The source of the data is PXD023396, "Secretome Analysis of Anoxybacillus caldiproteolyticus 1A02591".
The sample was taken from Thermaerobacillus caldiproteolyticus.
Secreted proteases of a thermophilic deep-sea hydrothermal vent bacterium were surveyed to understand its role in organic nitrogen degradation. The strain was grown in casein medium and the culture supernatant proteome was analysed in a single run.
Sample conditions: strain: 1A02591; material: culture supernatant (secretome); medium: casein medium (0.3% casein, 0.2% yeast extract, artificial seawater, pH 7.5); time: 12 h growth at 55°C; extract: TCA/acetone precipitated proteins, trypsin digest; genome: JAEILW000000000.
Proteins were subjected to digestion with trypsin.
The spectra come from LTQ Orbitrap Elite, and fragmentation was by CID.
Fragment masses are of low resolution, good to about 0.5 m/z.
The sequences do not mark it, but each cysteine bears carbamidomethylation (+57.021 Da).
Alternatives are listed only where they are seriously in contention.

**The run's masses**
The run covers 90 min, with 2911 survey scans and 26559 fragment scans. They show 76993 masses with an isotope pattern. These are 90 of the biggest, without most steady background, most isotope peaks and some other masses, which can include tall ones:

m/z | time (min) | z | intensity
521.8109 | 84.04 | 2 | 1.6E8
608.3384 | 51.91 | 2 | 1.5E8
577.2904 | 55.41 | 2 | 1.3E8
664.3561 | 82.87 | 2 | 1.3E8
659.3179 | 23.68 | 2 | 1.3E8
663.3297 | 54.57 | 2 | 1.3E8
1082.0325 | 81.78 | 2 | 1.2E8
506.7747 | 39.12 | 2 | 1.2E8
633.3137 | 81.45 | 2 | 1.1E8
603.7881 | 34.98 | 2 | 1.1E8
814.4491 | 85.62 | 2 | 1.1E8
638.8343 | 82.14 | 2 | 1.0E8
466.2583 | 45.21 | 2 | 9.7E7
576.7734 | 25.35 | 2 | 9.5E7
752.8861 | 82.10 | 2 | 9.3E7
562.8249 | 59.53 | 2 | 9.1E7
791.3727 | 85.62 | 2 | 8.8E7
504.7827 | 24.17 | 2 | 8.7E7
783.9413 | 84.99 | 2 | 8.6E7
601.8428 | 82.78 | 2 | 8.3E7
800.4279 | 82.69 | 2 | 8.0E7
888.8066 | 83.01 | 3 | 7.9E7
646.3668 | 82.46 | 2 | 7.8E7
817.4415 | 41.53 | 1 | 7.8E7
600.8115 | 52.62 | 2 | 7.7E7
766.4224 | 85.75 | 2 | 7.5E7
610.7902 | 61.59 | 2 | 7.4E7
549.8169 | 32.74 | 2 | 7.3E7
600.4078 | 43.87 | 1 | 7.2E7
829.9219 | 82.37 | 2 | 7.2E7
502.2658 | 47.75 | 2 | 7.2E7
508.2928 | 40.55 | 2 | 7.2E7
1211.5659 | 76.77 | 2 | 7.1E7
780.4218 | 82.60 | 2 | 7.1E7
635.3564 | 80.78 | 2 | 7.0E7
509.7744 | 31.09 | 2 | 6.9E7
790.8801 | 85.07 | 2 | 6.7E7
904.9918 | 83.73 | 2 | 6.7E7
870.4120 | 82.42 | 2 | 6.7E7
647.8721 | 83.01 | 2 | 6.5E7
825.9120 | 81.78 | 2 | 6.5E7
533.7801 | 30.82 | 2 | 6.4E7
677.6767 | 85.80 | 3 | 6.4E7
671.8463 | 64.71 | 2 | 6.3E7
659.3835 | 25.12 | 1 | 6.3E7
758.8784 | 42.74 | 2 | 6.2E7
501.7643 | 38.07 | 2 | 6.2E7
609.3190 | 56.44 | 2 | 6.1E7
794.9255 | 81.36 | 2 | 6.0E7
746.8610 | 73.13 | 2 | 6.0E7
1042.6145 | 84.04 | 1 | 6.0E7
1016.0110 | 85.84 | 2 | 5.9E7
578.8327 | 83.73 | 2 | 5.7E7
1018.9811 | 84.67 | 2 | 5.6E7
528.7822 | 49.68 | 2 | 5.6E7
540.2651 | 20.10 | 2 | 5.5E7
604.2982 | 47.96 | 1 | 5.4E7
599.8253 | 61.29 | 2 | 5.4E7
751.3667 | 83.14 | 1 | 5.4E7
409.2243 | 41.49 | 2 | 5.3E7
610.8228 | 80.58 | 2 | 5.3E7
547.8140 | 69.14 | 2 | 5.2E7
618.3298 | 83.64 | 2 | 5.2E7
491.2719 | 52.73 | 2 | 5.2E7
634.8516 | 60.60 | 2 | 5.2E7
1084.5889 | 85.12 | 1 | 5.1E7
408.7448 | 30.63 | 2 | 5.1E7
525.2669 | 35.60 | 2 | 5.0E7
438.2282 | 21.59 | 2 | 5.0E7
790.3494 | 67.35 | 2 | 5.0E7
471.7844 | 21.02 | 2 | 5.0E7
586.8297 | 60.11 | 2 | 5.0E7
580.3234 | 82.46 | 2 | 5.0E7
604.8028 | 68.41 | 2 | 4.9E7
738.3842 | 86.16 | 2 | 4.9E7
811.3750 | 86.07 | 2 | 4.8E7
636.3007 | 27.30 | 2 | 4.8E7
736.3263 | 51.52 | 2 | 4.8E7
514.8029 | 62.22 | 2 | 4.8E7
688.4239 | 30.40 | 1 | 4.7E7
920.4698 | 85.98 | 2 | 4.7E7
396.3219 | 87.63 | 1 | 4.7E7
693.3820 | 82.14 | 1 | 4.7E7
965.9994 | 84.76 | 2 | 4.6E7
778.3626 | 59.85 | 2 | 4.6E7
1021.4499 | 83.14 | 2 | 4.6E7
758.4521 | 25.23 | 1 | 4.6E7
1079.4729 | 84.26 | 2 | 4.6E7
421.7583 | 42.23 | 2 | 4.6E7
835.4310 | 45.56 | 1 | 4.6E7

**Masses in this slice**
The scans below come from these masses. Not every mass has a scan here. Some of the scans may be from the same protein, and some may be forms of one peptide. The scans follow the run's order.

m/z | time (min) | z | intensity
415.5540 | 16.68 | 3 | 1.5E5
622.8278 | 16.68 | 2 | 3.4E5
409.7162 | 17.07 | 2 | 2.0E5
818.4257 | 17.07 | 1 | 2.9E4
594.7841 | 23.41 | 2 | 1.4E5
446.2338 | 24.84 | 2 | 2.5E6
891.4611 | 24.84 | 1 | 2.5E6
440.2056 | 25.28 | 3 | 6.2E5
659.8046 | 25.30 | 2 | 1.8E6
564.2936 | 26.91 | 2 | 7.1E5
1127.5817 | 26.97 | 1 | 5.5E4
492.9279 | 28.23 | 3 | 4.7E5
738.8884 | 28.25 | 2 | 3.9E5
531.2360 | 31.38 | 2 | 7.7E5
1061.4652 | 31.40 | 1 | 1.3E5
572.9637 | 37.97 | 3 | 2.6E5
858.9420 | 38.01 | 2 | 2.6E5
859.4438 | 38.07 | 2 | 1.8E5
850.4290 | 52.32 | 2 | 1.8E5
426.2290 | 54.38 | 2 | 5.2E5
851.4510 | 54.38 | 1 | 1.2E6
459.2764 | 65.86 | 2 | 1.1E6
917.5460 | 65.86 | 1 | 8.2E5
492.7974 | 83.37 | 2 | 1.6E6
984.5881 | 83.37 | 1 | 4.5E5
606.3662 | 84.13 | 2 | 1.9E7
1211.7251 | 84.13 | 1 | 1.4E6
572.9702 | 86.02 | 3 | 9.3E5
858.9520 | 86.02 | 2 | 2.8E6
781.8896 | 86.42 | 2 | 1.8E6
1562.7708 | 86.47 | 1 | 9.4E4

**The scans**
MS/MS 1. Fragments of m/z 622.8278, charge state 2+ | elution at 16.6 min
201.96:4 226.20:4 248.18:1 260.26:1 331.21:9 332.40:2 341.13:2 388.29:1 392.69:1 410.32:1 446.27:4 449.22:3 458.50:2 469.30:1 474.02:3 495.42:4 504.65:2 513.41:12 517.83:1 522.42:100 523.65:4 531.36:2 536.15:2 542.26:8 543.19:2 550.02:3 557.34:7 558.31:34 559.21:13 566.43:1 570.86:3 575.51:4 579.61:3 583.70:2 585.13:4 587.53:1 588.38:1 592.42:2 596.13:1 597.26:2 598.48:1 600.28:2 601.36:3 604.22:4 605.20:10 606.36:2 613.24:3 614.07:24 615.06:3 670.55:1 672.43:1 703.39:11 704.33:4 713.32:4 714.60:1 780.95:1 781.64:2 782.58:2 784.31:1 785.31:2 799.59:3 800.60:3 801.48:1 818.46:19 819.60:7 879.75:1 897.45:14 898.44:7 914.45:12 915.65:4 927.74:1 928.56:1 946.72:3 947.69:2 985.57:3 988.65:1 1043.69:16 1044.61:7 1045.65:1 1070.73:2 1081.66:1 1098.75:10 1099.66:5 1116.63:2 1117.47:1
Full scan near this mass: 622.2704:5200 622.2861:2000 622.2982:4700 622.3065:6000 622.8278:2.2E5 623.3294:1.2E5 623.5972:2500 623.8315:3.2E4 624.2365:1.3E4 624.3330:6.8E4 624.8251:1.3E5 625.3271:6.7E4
Peptide matches:
  SNPKDKEDALK - very high
Fragment assignments: y(9)(2+) at 522.42; y(5)-NH3 at 558.31; prec-H2O(2+) at 614.07; y(7) at 818.46; y(9) at 1043.69; b(8)-NH3 at 897.45; y(5)-NH3 iso1 at 559.21; b(8) at 914.45; y(9)-H2O(2+) at 513.41; y(6) at 703.39; b(10) at 1098.75; y(3) at 331.21; b(5) at 542.26; y(9) iso1 at 1044.61; y(7) iso1 at 819.60; b(8)-NH3 iso1 at 898.44; y(5)-H2O at 557.34; b(10) iso1 at 1099.66; b(2) at 201.96; y(4) at 446.27; y(6) iso1 at 704.33; b(9) at 985.57; b(5) iso1 at 543.19

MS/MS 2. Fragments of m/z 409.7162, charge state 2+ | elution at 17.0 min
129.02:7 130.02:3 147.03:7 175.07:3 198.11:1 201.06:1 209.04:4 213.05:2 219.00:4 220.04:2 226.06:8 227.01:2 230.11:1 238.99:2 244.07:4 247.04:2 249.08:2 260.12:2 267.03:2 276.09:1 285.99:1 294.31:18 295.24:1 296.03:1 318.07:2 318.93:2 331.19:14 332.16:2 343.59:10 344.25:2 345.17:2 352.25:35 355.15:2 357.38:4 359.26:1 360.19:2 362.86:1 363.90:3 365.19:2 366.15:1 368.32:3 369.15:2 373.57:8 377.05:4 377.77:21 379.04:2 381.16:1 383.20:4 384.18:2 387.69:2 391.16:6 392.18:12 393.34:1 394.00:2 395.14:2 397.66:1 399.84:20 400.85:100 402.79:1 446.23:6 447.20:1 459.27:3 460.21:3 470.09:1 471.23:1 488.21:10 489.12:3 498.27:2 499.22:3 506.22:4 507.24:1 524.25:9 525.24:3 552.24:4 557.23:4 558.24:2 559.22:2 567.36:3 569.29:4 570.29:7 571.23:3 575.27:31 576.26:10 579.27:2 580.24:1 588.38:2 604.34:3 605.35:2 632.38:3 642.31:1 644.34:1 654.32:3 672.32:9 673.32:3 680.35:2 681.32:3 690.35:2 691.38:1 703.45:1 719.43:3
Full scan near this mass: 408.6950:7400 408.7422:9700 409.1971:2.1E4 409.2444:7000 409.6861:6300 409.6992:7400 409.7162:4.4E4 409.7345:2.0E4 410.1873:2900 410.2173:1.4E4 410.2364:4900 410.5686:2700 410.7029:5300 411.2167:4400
Relative to scan 1, the neutral mass is about 426.22 Da lighter. Shared peaks include scan 1's y(3) and y(4). Shifted by that mass: scan 1's b(8) to 488.21 (b(4) here), b(10) to 672.32 (b(6) here).
Peptide matches:
  DKEDALK - very high
Fragment assignments: prec-H2O(2+) at 400.85; y(6)(2+) at 352.25; y(5) at 575.27; y(3) at 331.19; b(4) at 488.21; y(5) iso1 at 576.26; b(6) at 672.32; b(2)-H2O at 226.06; y(1) at 147.03; y(4) at 446.23; y(5)-H2O at 557.23; b(2) at 244.07; b(6)-H2O at 654.32; b(6) iso1 at 673.32; b(4) iso1 at 489.12; y(2) at 260.12; y(4) iso1 at 447.20

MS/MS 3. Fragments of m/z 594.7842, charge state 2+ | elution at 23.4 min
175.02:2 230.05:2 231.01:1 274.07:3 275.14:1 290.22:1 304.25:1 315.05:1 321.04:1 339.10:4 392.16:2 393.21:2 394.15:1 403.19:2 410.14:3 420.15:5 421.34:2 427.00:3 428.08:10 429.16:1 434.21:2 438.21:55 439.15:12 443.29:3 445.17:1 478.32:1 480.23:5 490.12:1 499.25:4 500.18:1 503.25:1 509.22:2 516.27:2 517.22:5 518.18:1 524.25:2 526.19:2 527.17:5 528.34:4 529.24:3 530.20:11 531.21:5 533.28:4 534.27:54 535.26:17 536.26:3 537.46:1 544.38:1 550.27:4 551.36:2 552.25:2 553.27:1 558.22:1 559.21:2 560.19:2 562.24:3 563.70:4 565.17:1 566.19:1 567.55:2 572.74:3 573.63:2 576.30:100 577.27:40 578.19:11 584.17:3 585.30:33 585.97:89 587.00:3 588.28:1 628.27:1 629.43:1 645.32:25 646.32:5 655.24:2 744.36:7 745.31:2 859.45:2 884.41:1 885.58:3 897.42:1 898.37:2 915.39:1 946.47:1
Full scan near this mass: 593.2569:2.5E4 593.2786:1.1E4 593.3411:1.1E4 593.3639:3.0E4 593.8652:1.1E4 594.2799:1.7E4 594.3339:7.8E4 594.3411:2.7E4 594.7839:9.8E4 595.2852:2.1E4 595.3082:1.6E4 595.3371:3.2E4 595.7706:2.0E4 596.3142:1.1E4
Peptide matches:
  QGGSDVGANEVR - very high
Fragment assignments: prec-H2O(2+) at 585.97; y(6) at 645.32; b(5)-NH3 at 428.08; y(7) at 744.36; y(4) at 517.22; y(6) iso1 at 646.32; b(6)-NH3 at 527.17; y(4)-H2O at 499.25; y(2) at 274.07; b(5)-H2O at 427.00; b(7)-NH3 at 584.17; y(7) iso1 at 745.31; b(5)-NH3 iso1 at 429.16; y(4) iso1 at 518.18

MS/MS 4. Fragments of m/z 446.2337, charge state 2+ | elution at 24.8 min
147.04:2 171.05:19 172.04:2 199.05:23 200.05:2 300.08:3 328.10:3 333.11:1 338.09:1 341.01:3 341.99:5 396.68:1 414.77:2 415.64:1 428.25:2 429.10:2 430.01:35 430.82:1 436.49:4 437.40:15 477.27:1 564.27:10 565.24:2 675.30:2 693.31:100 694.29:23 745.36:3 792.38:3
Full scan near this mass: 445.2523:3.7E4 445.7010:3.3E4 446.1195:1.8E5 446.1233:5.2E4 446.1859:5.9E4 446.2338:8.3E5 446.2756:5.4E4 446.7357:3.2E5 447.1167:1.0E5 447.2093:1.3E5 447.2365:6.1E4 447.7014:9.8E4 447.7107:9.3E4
Peptide matches:
  VVESCGIK - very high
Fragment assignments: y(6) at 693.31; y(6) iso1 at 694.29; b(2) at 199.05; a(2) at 171.05; prec-H2O(2+) at 437.40; y(5) at 564.27; y(7) at 792.38; b(7) at 745.36; b(3) at 328.10; y(6)-H2O at 675.30; y(1) at 147.04; y(5) iso1 at 565.24

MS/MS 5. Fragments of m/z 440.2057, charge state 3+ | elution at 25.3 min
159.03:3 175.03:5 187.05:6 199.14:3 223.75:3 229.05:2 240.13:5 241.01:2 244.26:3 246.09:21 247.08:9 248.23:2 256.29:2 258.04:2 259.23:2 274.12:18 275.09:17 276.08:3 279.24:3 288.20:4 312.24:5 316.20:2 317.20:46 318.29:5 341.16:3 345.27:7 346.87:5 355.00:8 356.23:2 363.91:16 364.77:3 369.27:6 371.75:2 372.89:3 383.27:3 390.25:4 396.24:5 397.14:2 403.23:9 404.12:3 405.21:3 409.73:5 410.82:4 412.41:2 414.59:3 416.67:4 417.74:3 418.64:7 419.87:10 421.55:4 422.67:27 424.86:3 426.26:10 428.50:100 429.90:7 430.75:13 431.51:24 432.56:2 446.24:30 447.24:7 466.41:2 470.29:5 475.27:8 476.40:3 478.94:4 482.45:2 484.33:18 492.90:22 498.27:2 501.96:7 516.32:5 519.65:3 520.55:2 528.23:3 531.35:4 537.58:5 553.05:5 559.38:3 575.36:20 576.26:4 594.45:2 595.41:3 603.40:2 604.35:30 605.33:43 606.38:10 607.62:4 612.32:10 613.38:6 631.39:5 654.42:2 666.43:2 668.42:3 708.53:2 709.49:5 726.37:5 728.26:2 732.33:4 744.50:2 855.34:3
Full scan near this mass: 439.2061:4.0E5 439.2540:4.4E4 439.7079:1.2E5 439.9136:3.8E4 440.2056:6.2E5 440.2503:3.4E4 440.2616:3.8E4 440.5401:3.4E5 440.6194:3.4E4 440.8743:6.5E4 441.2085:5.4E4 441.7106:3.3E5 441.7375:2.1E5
Peptide matches:
  EKGEWNEEAAR - very high
Fragment assignments: b(7)-H2O(2+) at 428.50; y(3) at 317.20; y(4) at 446.24; b(8)-H2O(2+) at 492.90; y(2) at 246.09; y(5) at 575.36; b(6)-H2O(2+) at 363.91; b(5)-H2O at 612.32; b(4)-H2O at 426.26; y(4) iso1 at 447.24; y(1) at 175.03; y(5) iso1 at 576.26

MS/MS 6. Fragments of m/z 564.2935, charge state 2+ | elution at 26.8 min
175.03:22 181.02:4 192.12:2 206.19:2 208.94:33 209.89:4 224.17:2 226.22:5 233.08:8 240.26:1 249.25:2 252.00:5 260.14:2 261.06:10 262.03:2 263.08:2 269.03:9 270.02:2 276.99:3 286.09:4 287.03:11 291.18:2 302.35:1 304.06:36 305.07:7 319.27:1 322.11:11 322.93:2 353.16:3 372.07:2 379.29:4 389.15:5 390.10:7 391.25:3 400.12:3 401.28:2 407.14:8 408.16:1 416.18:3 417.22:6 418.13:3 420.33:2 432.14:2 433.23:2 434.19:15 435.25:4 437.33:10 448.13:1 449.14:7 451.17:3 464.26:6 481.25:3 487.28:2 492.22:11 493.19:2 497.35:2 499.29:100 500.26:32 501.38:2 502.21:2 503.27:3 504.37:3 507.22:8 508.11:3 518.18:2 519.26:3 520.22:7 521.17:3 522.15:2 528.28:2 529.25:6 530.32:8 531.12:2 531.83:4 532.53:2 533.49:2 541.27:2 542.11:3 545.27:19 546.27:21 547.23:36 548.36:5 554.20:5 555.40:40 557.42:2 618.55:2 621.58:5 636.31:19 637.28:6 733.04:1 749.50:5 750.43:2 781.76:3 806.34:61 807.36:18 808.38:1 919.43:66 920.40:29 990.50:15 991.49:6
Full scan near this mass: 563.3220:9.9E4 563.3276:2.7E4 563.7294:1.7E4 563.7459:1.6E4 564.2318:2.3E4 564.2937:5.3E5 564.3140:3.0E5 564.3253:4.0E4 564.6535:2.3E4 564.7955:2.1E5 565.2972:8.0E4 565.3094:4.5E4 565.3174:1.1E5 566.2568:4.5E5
Peptide matches:
  HAIGIESTSGR - very high
Fragment assignments: y(9) at 919.43; y(8) at 806.34; prec-H2O(2+) at 555.40; b(3)-H2O at 304.06; b(2) at 208.94; y(9) iso1 at 920.40; y(1) at 175.03; y(6) at 636.31; y(8) iso1 at 807.36; y(10) at 990.50; b(5) at 492.22; b(3) at 322.11; y(5) at 507.22; y(10) iso1 at 991.49; y(6) iso1 at 637.28; a(5) at 464.26; b(4) at 379.29; a(2) at 181.02; y(5) iso1 at 508.11; b(5) iso1 at 493.19

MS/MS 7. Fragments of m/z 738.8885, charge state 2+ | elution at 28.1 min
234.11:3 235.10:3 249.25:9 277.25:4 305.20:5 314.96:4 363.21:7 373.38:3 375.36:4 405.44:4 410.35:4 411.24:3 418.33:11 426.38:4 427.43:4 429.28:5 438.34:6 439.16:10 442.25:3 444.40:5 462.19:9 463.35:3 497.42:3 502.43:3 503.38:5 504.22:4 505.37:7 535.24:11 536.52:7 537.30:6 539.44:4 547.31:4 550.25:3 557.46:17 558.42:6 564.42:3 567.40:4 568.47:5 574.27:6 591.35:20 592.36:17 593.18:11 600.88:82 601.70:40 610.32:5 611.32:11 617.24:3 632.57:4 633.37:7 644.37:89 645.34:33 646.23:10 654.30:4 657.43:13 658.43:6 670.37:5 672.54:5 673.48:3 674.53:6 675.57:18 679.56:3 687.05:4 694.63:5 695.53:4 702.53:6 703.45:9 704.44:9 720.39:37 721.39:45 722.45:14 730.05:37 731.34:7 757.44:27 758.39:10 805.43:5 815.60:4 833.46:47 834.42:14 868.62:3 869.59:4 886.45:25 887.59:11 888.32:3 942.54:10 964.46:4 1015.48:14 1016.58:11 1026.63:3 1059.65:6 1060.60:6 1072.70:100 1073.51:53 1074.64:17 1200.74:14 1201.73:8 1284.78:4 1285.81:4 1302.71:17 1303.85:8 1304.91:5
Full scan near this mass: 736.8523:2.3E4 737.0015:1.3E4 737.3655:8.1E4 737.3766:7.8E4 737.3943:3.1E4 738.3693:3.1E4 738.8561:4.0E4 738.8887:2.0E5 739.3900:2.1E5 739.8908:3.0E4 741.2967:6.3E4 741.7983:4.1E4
Peptide matches:
  YLKGEEIPEKDR - very high
Fragment assignments: y(9) at 1072.70; y(5) at 644.37; y(10)(2+) at 600.88; y(9) iso1 at 1073.51; b(7) at 833.46; b(6) at 720.39; prec-H2O(2+) at 730.05; y(5) iso1 at 645.34; y(6) at 757.44; y(7) at 886.45; b(5) at 591.35; b(11) at 1302.71; y(8) at 1015.48; y(10) at 1200.74; b(7) iso1 at 834.42; y(11)(2+) at 657.43; y(7) iso1 at 887.59; y(8) iso1 at 1016.58; y(3) at 418.33; y(6) iso1 at 758.39; b(4) at 462.19; a(2) at 249.25; b(6)-NH3 at 703.45; y(10) iso1 at 1201.73; b(11) iso1 at 1303.85; b(5)-NH3 at 574.27; b(9) at 1059.65; a(7) at 805.43; y(4) at 547.31; b(2) at 277.25; b(4) iso1 at 463.35

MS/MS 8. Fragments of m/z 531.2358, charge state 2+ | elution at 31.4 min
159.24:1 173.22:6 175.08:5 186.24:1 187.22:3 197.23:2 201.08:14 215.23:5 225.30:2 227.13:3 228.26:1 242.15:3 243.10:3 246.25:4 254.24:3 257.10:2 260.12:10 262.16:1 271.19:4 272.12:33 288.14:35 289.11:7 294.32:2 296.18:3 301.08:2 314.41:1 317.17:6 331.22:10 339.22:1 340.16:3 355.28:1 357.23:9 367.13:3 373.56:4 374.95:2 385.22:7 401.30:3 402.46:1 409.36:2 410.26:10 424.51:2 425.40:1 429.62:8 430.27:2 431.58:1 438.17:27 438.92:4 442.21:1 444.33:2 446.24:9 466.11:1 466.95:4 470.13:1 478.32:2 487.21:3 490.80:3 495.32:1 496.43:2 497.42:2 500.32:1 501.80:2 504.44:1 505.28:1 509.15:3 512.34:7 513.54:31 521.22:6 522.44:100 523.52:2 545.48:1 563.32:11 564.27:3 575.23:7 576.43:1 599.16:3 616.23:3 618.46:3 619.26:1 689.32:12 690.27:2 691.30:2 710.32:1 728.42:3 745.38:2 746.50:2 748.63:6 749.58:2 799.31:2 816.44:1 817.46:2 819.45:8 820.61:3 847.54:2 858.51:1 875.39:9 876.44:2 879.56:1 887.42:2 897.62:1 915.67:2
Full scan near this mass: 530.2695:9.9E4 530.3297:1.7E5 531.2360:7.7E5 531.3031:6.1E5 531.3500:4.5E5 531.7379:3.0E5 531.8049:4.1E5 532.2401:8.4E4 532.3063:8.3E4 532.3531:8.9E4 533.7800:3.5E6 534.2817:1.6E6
Against scan 5, this peptide measures about 257.14 Da lighter. Shared peaks include scan 5's y(1), y(2), y(3), y(4) and y(5).
Peptide matches:
  GEWNEEAAR - very high
Fragment assignments: prec-H2O(2+) at 522.44; y(5)(2+) at 288.14; y(7)(2+) at 438.17; y(6) at 689.32; y(4) at 446.24; y(7) at 875.39; y(5) at 575.23; y(3) at 317.17; y(1) at 175.08; y(2) at 246.25; b(5) at 616.23; b(4) at 487.21; b(5)-NH3 at 599.16; b(8) at 887.42; y(6) iso1 at 690.27; y(7) iso1 at 876.44; y(5) iso1 at 576.43

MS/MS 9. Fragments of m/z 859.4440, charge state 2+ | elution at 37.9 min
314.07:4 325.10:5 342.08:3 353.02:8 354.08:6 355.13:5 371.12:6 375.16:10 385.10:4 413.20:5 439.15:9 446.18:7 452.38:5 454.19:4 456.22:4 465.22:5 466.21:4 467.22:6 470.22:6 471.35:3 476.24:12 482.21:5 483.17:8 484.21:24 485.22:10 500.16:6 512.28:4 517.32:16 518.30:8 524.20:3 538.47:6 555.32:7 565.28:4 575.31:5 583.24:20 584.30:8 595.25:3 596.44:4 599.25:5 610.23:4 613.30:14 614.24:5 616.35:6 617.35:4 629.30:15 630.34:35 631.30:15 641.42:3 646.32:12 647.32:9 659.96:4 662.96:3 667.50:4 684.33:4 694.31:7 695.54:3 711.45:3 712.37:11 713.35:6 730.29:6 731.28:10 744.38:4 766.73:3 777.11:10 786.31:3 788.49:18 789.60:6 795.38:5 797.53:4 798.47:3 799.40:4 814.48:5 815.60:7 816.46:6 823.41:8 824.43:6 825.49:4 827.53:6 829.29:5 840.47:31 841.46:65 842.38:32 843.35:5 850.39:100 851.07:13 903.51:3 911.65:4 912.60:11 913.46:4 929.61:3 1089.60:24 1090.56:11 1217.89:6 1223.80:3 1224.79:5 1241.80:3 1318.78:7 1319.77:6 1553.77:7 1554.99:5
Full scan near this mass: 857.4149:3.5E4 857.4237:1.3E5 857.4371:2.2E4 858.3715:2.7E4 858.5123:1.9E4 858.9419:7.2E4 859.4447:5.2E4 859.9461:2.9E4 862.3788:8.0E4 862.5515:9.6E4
Peptide matches:
  QGNVTKGEDNVVTIDK with an M+1 precursor - very high
Fragment assignments: y(10) at 1089.60; y(7) at 788.49; y(4) at 476.24; y(10) iso1 at 1090.56; b(9)-NH3 at 912.60; y(3) at 375.16; b(5)-NH3 at 483.17; y(12) at 1318.78; b(15)-NH3 at 1553.77; y(7) iso1 at 789.60; b(5) at 500.16; a(4) at 371.12; y(12) iso1 at 1319.77; y(5) at 575.31; b(8) at 814.48; b(5)-H2O at 482.21; b(7)-H2O at 667.50; b(6)-H2O at 610.23; b(8)-NH3 at 797.53; b(9)-NH3 iso1 at 913.46; y(8) at 903.51; b(9) at 929.61; b(12) at 1241.80

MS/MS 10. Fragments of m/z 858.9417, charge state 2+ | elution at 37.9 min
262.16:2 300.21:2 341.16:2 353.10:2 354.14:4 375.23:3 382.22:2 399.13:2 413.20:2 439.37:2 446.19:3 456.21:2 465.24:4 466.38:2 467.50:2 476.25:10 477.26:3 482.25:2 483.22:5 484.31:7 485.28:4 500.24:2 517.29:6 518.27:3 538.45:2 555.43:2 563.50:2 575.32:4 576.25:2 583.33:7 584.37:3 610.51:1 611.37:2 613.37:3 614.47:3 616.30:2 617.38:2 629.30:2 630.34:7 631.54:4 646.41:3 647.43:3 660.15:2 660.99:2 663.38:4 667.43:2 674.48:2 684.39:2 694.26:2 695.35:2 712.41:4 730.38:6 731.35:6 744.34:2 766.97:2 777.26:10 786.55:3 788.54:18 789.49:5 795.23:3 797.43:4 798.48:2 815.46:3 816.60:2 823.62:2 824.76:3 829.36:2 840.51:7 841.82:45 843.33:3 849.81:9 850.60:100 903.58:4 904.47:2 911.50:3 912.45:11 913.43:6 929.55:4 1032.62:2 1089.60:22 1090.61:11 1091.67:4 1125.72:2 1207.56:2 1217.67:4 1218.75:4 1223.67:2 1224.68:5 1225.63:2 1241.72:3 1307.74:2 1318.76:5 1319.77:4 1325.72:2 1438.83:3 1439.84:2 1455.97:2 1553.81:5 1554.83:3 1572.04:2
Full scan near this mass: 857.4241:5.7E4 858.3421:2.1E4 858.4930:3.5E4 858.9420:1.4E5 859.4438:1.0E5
Peptide matches:
  QGNVTKGEDNVVTIDK - very high
Fragment assignments: y(10) at 1089.60; y(7) at 788.54; b(9)-NH3 at 912.45; y(10) iso1 at 1090.61; b(15)-H2O(2+) or b(15)-NH3(2+) at 777.26; y(4) at 476.25; prec-H2O(2+) at 849.81; b(9)-NH3 iso1 at 913.43; y(12) at 1318.76; b(5)-NH3 at 483.22; y(7) iso1 at 789.49; b(15)-NH3 at 1553.81; b(12)-NH3 at 1224.68; y(8) at 903.58; y(11) at 1217.67; b(8)-NH3 at 797.43; y(12) iso1 at 1319.77; b(9) at 929.55; y(5) at 575.32; y(3) at 375.23; b(14)-NH3 at 1438.83; b(12) at 1241.72; y(4) iso1 at 477.26; b(9)-H2O at 911.50; b(15)-NH3 iso1 at 1554.83; b(14)-NH3 iso1 at 1439.84; b(8)-NH3 iso1 at 798.48; y(8) iso1 at 904.47; b(12)-NH3 iso1 at 1225.63; b(6)-NH3 at 611.37; b(13)-NH3 at 1325.72; y(2) at 262.16; b(5)-H2O at 482.25; b(7)-H2O at 667.43; y(6) at 674.48; b(12)-H2O at 1223.67; b(3) at 300.21; b(4)-NH3 at 382.22

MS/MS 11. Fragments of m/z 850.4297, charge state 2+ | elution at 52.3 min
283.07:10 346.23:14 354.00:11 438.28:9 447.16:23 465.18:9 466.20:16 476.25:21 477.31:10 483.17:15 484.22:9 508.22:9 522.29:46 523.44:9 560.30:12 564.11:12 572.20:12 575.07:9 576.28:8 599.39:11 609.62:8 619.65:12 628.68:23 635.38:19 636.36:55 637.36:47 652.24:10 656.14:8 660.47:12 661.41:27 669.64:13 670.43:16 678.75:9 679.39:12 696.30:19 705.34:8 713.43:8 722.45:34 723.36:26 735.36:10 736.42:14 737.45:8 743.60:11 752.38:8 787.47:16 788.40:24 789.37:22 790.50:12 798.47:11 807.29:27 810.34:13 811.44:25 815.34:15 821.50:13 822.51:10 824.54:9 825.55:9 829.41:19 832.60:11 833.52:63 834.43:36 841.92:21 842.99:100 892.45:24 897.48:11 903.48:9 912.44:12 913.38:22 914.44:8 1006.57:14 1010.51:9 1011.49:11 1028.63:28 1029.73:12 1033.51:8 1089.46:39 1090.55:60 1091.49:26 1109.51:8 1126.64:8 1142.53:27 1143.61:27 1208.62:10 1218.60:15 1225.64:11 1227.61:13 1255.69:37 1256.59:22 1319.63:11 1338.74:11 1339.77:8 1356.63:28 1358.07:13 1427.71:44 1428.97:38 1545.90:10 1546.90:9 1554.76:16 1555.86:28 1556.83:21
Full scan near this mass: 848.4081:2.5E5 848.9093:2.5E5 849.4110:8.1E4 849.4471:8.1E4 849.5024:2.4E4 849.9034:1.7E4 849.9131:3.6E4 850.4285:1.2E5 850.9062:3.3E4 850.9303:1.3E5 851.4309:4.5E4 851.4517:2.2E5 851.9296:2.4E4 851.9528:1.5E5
Compared with scan 10, this peptide measures about 17.02 Da lighter. The peaks in common include scan 10's y(4), y(7), y(8) and y(10). Moved by the same mass: that scan's b(3) to 283.07, b(9) to 912.44.
Peptide matches:
  [Gln->pyro-Glu]-QGNVTKGEDNVVTIDK - high
Fragment assignments: y(10) at 1089.46; y(7) at 788.40; y(4) at 476.25; b(5)-NH3 at 466.20; b(5) at 483.17; b(9) at 912.44; b(3) at 283.07; b(5)-H2O at 465.18; y(8) at 903.48; y(11)(2+) at 609.62

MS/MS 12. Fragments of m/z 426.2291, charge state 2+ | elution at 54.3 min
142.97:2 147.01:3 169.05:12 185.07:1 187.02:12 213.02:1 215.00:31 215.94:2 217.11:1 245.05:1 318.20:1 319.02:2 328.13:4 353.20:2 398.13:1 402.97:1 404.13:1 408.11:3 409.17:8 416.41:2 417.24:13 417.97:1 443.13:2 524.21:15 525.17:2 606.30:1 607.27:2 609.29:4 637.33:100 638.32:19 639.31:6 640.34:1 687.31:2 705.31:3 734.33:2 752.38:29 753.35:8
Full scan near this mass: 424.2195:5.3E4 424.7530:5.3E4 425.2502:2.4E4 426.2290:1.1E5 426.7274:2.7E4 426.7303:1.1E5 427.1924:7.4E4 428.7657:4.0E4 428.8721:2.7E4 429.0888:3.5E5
Peptide matches:
  VDLDYVK - very high
Fragment assignments: y(5) at 637.33; b(2) at 215.00; y(6) at 752.38; y(5) iso1 at 638.32; y(4) at 524.21; prec-H2O(2+) at 417.24; a(2) at 187.02; y(6) iso1 at 753.35; y(3) at 409.17; b(3) at 328.13; y(1) at 147.01; b(6) at 705.31; b(4) at 443.13; y(4) iso1 at 525.17; y(6)-H2O at 734.33

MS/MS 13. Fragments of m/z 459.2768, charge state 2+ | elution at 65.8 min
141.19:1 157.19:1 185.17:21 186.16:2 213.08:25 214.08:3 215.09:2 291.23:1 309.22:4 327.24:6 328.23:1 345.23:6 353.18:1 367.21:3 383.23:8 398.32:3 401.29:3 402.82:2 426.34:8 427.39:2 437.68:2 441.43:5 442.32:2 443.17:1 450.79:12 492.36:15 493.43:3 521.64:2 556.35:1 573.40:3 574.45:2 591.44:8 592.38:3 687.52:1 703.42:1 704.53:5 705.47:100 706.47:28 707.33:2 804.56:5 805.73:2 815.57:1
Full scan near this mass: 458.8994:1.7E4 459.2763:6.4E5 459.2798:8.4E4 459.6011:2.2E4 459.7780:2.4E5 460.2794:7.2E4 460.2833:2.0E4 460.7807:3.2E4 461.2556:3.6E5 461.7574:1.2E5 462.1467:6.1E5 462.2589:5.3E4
Peptide matches:
  IVNVFPTK - very high
Fragment assignments: y(6) at 705.47; y(6) iso1 at 706.47; b(2) at 213.08; a(2) at 185.17; y(4) at 492.36; b(4) at 426.34; y(5) at 591.44; y(3) at 345.23; y(7) at 804.56; b(3)-H2O at 309.22; y(4) iso1 at 493.43; a(4) at 398.32; y(5) iso1 at 592.38; b(4) iso1 at 427.39; y(7) iso1 at 805.73

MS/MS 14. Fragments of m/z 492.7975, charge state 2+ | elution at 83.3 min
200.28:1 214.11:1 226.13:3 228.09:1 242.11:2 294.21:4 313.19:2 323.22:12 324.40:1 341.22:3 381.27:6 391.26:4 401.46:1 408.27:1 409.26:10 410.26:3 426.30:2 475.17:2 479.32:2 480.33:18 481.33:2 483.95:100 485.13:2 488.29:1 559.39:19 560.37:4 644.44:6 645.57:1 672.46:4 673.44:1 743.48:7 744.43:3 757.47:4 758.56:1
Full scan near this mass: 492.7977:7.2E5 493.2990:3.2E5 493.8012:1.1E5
Peptide matches:
  QLAIAPPKF - very high
Fragment assignments: prec-H2O(2+) at 483.95; y(5) at 559.39; b(5)-NH3 at 480.33; b(4)-NH3 at 409.26; y(7) at 743.48; y(3) at 391.26; y(6) at 672.46; y(5) iso1 at 560.37; y(2) at 294.21; y(7) iso1 at 744.43; b(4)-NH3 iso1 at 410.26; b(3) at 313.19; b(2) at 242.11; b(5)-NH3 iso1 at 481.33; b(4) at 426.30; b(5)-H2O at 479.32; b(4)-H2O at 408.27

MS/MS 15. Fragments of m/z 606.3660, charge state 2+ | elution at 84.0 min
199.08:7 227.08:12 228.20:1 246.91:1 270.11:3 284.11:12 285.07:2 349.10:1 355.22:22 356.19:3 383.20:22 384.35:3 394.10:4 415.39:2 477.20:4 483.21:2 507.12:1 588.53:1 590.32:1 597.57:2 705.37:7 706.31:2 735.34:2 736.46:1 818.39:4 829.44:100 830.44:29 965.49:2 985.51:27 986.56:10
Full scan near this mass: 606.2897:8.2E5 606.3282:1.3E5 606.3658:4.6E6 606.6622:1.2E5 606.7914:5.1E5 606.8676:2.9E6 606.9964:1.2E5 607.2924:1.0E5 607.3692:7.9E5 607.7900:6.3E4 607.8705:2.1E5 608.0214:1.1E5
Peptide matches:
  ILGVPEEIITK - high
Fragment assignments: y(7) at 829.44; y(7) iso1 at 830.44; y(9) at 985.51; b(4) at 383.20; a(4) at 355.22; b(2) at 227.08; b(3) at 284.11; y(9) iso1 at 986.56; a(2) at 199.08; b(4) iso1 at 384.35

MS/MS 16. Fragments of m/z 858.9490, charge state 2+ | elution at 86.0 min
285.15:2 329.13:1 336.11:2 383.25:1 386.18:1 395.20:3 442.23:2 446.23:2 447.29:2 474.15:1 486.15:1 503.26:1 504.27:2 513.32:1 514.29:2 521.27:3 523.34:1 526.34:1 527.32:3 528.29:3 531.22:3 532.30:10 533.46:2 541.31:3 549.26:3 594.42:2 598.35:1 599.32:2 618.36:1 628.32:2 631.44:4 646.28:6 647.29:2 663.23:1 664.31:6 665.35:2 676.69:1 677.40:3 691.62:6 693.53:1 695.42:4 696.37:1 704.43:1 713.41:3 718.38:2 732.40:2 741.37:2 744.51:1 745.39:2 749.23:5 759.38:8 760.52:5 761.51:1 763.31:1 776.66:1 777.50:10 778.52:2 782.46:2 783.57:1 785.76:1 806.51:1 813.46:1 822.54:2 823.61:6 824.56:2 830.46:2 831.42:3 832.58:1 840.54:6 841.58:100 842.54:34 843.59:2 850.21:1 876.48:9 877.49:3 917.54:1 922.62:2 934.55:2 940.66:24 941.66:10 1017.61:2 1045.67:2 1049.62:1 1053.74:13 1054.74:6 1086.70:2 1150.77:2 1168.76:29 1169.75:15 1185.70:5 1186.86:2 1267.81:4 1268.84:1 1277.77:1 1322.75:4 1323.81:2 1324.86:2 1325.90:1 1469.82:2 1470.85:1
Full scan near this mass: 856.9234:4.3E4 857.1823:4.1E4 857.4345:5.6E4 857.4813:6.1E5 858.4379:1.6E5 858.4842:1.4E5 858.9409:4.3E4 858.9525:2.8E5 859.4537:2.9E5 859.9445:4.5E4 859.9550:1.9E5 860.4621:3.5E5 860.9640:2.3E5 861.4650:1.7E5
Peptide matches:
  YGDGGVDLVPLVHFTK - very high
Fragment assignments: y(7) at 841.58; y(7) iso1 at 842.54; y(10) at 1168.76; y(8) at 940.66; y(10) iso1 at 1169.75; y(9) at 1053.74; b(8) or y(15)(2+) at 777.50; y(8) iso1 at 941.66; y(4) at 532.30; b(9) at 876.48; b(8)-H2O at 759.38; y(13)(2+) at 691.62; y(7)-H2O at 823.61; b(7)-H2O at 646.28; y(9) iso1 at 1054.74; b(7) at 664.31; b(12) at 1185.70; y(5) at 631.44; b(13) at 1322.75; y(11) at 1267.81; y(9)(2+) at 527.32; b(9) iso1 at 877.49; y(3) at 395.20; b(6) at 549.26; b(6)-H2O at 531.22; a(6) at 521.27; y(4) iso1 at 533.46; b(12) iso1 at 1186.86; y(8)-H2O at 922.62; b(7) iso1 at 665.35; b(13) iso1 at 1323.81; y(11) iso1 at 1268.84

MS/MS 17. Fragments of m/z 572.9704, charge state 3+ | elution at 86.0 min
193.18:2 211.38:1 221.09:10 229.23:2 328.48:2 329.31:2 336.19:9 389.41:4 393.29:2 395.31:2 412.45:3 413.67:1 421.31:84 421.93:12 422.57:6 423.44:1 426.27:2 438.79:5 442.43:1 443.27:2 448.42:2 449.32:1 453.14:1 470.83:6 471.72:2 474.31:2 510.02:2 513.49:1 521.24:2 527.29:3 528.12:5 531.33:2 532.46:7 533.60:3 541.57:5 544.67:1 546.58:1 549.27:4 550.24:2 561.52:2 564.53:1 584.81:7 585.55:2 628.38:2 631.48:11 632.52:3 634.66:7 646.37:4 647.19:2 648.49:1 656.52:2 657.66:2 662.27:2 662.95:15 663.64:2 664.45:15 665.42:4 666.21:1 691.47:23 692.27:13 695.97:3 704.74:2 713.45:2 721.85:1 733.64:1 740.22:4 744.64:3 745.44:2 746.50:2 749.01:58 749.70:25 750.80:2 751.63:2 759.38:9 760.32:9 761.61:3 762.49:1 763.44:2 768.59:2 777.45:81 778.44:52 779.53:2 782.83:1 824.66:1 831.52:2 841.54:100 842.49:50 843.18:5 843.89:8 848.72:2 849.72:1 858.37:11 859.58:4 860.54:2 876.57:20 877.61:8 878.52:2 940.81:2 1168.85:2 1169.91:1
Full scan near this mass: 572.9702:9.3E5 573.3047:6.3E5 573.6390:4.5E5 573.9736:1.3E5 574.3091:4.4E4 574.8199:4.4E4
Same neutral mass as scan 16, at another charge and at about the same time. Recurring here: scan 16's b(7), b(9), y(3), y(4), y(5), y(7), y(10) and y(13)(2+).
Peptide matches:
  YGDGGVDLVPLVHFTK - very high
Fragment assignments: y(7) at 841.54; y(7)(2+) at 421.31; b(8) or y(15)(2+) at 777.45; y(14)(2+) at 749.01; y(7) iso1 at 842.49; y(13)(2+) at 691.47; b(9) at 876.57; y(12)(2+) at 662.95; b(7) at 664.45; y(5) at 631.48; b(9)-H2O at 858.37; b(2) at 221.09; b(8)-H2O at 759.38; b(3) at 336.19; b(9) iso1 at 877.61; y(4) at 532.46; y(11)(2+) at 634.66; y(8)(2+) at 470.83; b(9)(2+) at 438.79; b(7)-H2O at 646.37; b(6) at 549.27; b(7) iso1 at 665.42; b(8)(2+) at 389.41; y(5) iso1 at 632.52; y(6) at 744.64; y(4) iso1 at 533.60; b(7)-H2O iso1 at 647.19; y(10) at 1168.85; b(6)-H2O at 531.33; y(3) at 395.31; b(6) iso1 at 550.24; y(10) iso1 at 1169.91

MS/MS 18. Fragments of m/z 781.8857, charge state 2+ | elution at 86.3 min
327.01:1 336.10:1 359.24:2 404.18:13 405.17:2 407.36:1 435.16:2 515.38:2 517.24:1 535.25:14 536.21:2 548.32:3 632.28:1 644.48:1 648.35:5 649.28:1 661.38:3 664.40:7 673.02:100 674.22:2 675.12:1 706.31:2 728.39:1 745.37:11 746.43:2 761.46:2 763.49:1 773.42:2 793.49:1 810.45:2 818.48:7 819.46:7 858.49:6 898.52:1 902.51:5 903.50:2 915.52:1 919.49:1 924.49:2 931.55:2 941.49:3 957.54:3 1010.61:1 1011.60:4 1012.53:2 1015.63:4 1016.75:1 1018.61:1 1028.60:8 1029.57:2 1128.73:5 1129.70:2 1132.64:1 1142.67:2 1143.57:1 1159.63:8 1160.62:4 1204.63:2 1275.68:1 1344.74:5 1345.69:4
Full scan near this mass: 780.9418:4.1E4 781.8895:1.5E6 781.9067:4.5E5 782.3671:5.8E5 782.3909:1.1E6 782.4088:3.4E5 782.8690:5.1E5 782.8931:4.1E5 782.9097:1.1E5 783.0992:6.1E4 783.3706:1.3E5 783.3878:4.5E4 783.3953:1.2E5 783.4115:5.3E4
Peptide matches:
  AFPDNSLGLIMPCK - very high
Fragment assignments: y(12)(2+) at 673.02; y(4) at 535.25; y(3) at 404.18; b(7) at 745.37; b(10) at 1028.60; b(11) at 1159.63; y(7) at 818.48; y(12) at 1344.74; y(5) at 648.35; b(11) iso1 at 1160.62; b(10)-NH3 at 1011.60; y(12) iso1 at 1345.69; y(4) iso1 at 536.21; b(11)-NH3 at 1142.67; b(10) iso1 at 1029.57; y(8) at 931.55; y(3) iso1 at 405.17; y(6) at 761.46; b(10)-NH3 iso1 at 1012.53; b(9) at 915.52; y(5) iso1 at 649.28; b(11)-NH3 iso1 at 1143.57

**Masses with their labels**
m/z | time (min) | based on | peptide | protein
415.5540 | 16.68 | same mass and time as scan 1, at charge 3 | SNPKDKEDALK | nadE
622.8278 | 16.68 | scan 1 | SNPKDKEDALK | nadE
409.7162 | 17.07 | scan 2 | DKEDALK | nadE
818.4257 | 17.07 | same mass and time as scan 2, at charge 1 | DKEDALK | nadE
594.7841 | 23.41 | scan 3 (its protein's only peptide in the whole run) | QGGSDVGANEVR | Alkylation response protein AidB-like acyl-CoA dehydrogenase (A0A7W0C072) (rests on one peptide)
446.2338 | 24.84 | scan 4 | VVESCGIK | nadE
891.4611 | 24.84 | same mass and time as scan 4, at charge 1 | VVESCGIK | nadE
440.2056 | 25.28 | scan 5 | EKGEWNEEAAR | nadE
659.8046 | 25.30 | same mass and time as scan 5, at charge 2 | EKGEWNEEAAR | nadE
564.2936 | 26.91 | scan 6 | HAIGIESTSGR | PTS system D-glucosamine-specific IIC component (A0A7V9Z519)
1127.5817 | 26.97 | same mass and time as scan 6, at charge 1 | HAIGIESTSGR | PTS system D-glucosamine-specific IIC component (A0A7V9Z519)
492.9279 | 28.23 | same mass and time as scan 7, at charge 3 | YLKGEEIPEKDR | nadE
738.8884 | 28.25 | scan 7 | YLKGEEIPEKDR | nadE
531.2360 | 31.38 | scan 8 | GEWNEEAAR | nadE
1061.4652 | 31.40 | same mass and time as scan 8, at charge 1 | GEWNEEAAR | nadE
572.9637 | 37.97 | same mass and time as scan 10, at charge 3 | QGNVTKGEDNVVTIDK | PTS system D-glucosamine-specific IIC component (A0A7V9Z519)
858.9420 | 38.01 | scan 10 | QGNVTKGEDNVVTIDK | PTS system D-glucosamine-specific IIC component (A0A7V9Z519)
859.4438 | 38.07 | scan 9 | QGNVTKGEDNVVTIDK with an M+1 precursor | PTS system D-glucosamine-specific IIC component (A0A7V9Z519)
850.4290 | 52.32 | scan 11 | [Gln->pyro-Glu]-QGNVTKGEDNVVTIDK | PTS system D-glucosamine-specific IIC component (A0A7V9Z519)
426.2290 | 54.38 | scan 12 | VDLDYVK | PTS system D-glucosamine-specific IIC component (A0A7V9Z519)
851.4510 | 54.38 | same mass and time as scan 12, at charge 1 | VDLDYVK | PTS system D-glucosamine-specific IIC component (A0A7V9Z519)
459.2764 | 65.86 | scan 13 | IVNVFPTK | PTS system D-glucosamine-specific IIC component (A0A7V9Z519)
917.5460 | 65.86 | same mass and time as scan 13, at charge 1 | IVNVFPTK | PTS system D-glucosamine-specific IIC component (A0A7V9Z519)
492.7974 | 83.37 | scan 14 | QLAIAPPKF | nadE
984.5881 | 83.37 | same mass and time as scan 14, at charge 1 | QLAIAPPKF | nadE
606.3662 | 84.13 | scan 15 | ILGVPEEIITK | nadE
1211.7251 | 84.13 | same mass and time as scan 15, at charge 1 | ILGVPEEIITK | nadE
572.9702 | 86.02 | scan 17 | YGDGGVDLVPLVHFTK | nadE
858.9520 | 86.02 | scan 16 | YGDGGVDLVPLVHFTK | nadE
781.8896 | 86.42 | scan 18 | AFPDNSLGLIMPCK | nadE
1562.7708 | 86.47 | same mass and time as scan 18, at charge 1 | AFPDNSLGLIMPCK | nadE

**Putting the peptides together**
- Scans 1, 2, 4, 5, 7, 8, 14, 15, 16, 17 and 18: 10 peptides of NH(3)-dependent NAD(+) synthetase (nadE, A0A7V9Z409, Thermaerobacillus caldiproteolyticus). These scans cover residues 44-76, 99-109, 152-167, 176-186, 212-223 and 238-246 of its 246 residues.
- Scans 6, 9, 10, 11, 12 and 13: 4 peptides of PTS system D-glucosamine-specific IIC component (HNR31_000982, A0A7V9Z519, Thermaerobacillus caldiproteolyticus). These scans cover residues 572-590, 627-633 and 659-674 of its 674 residues.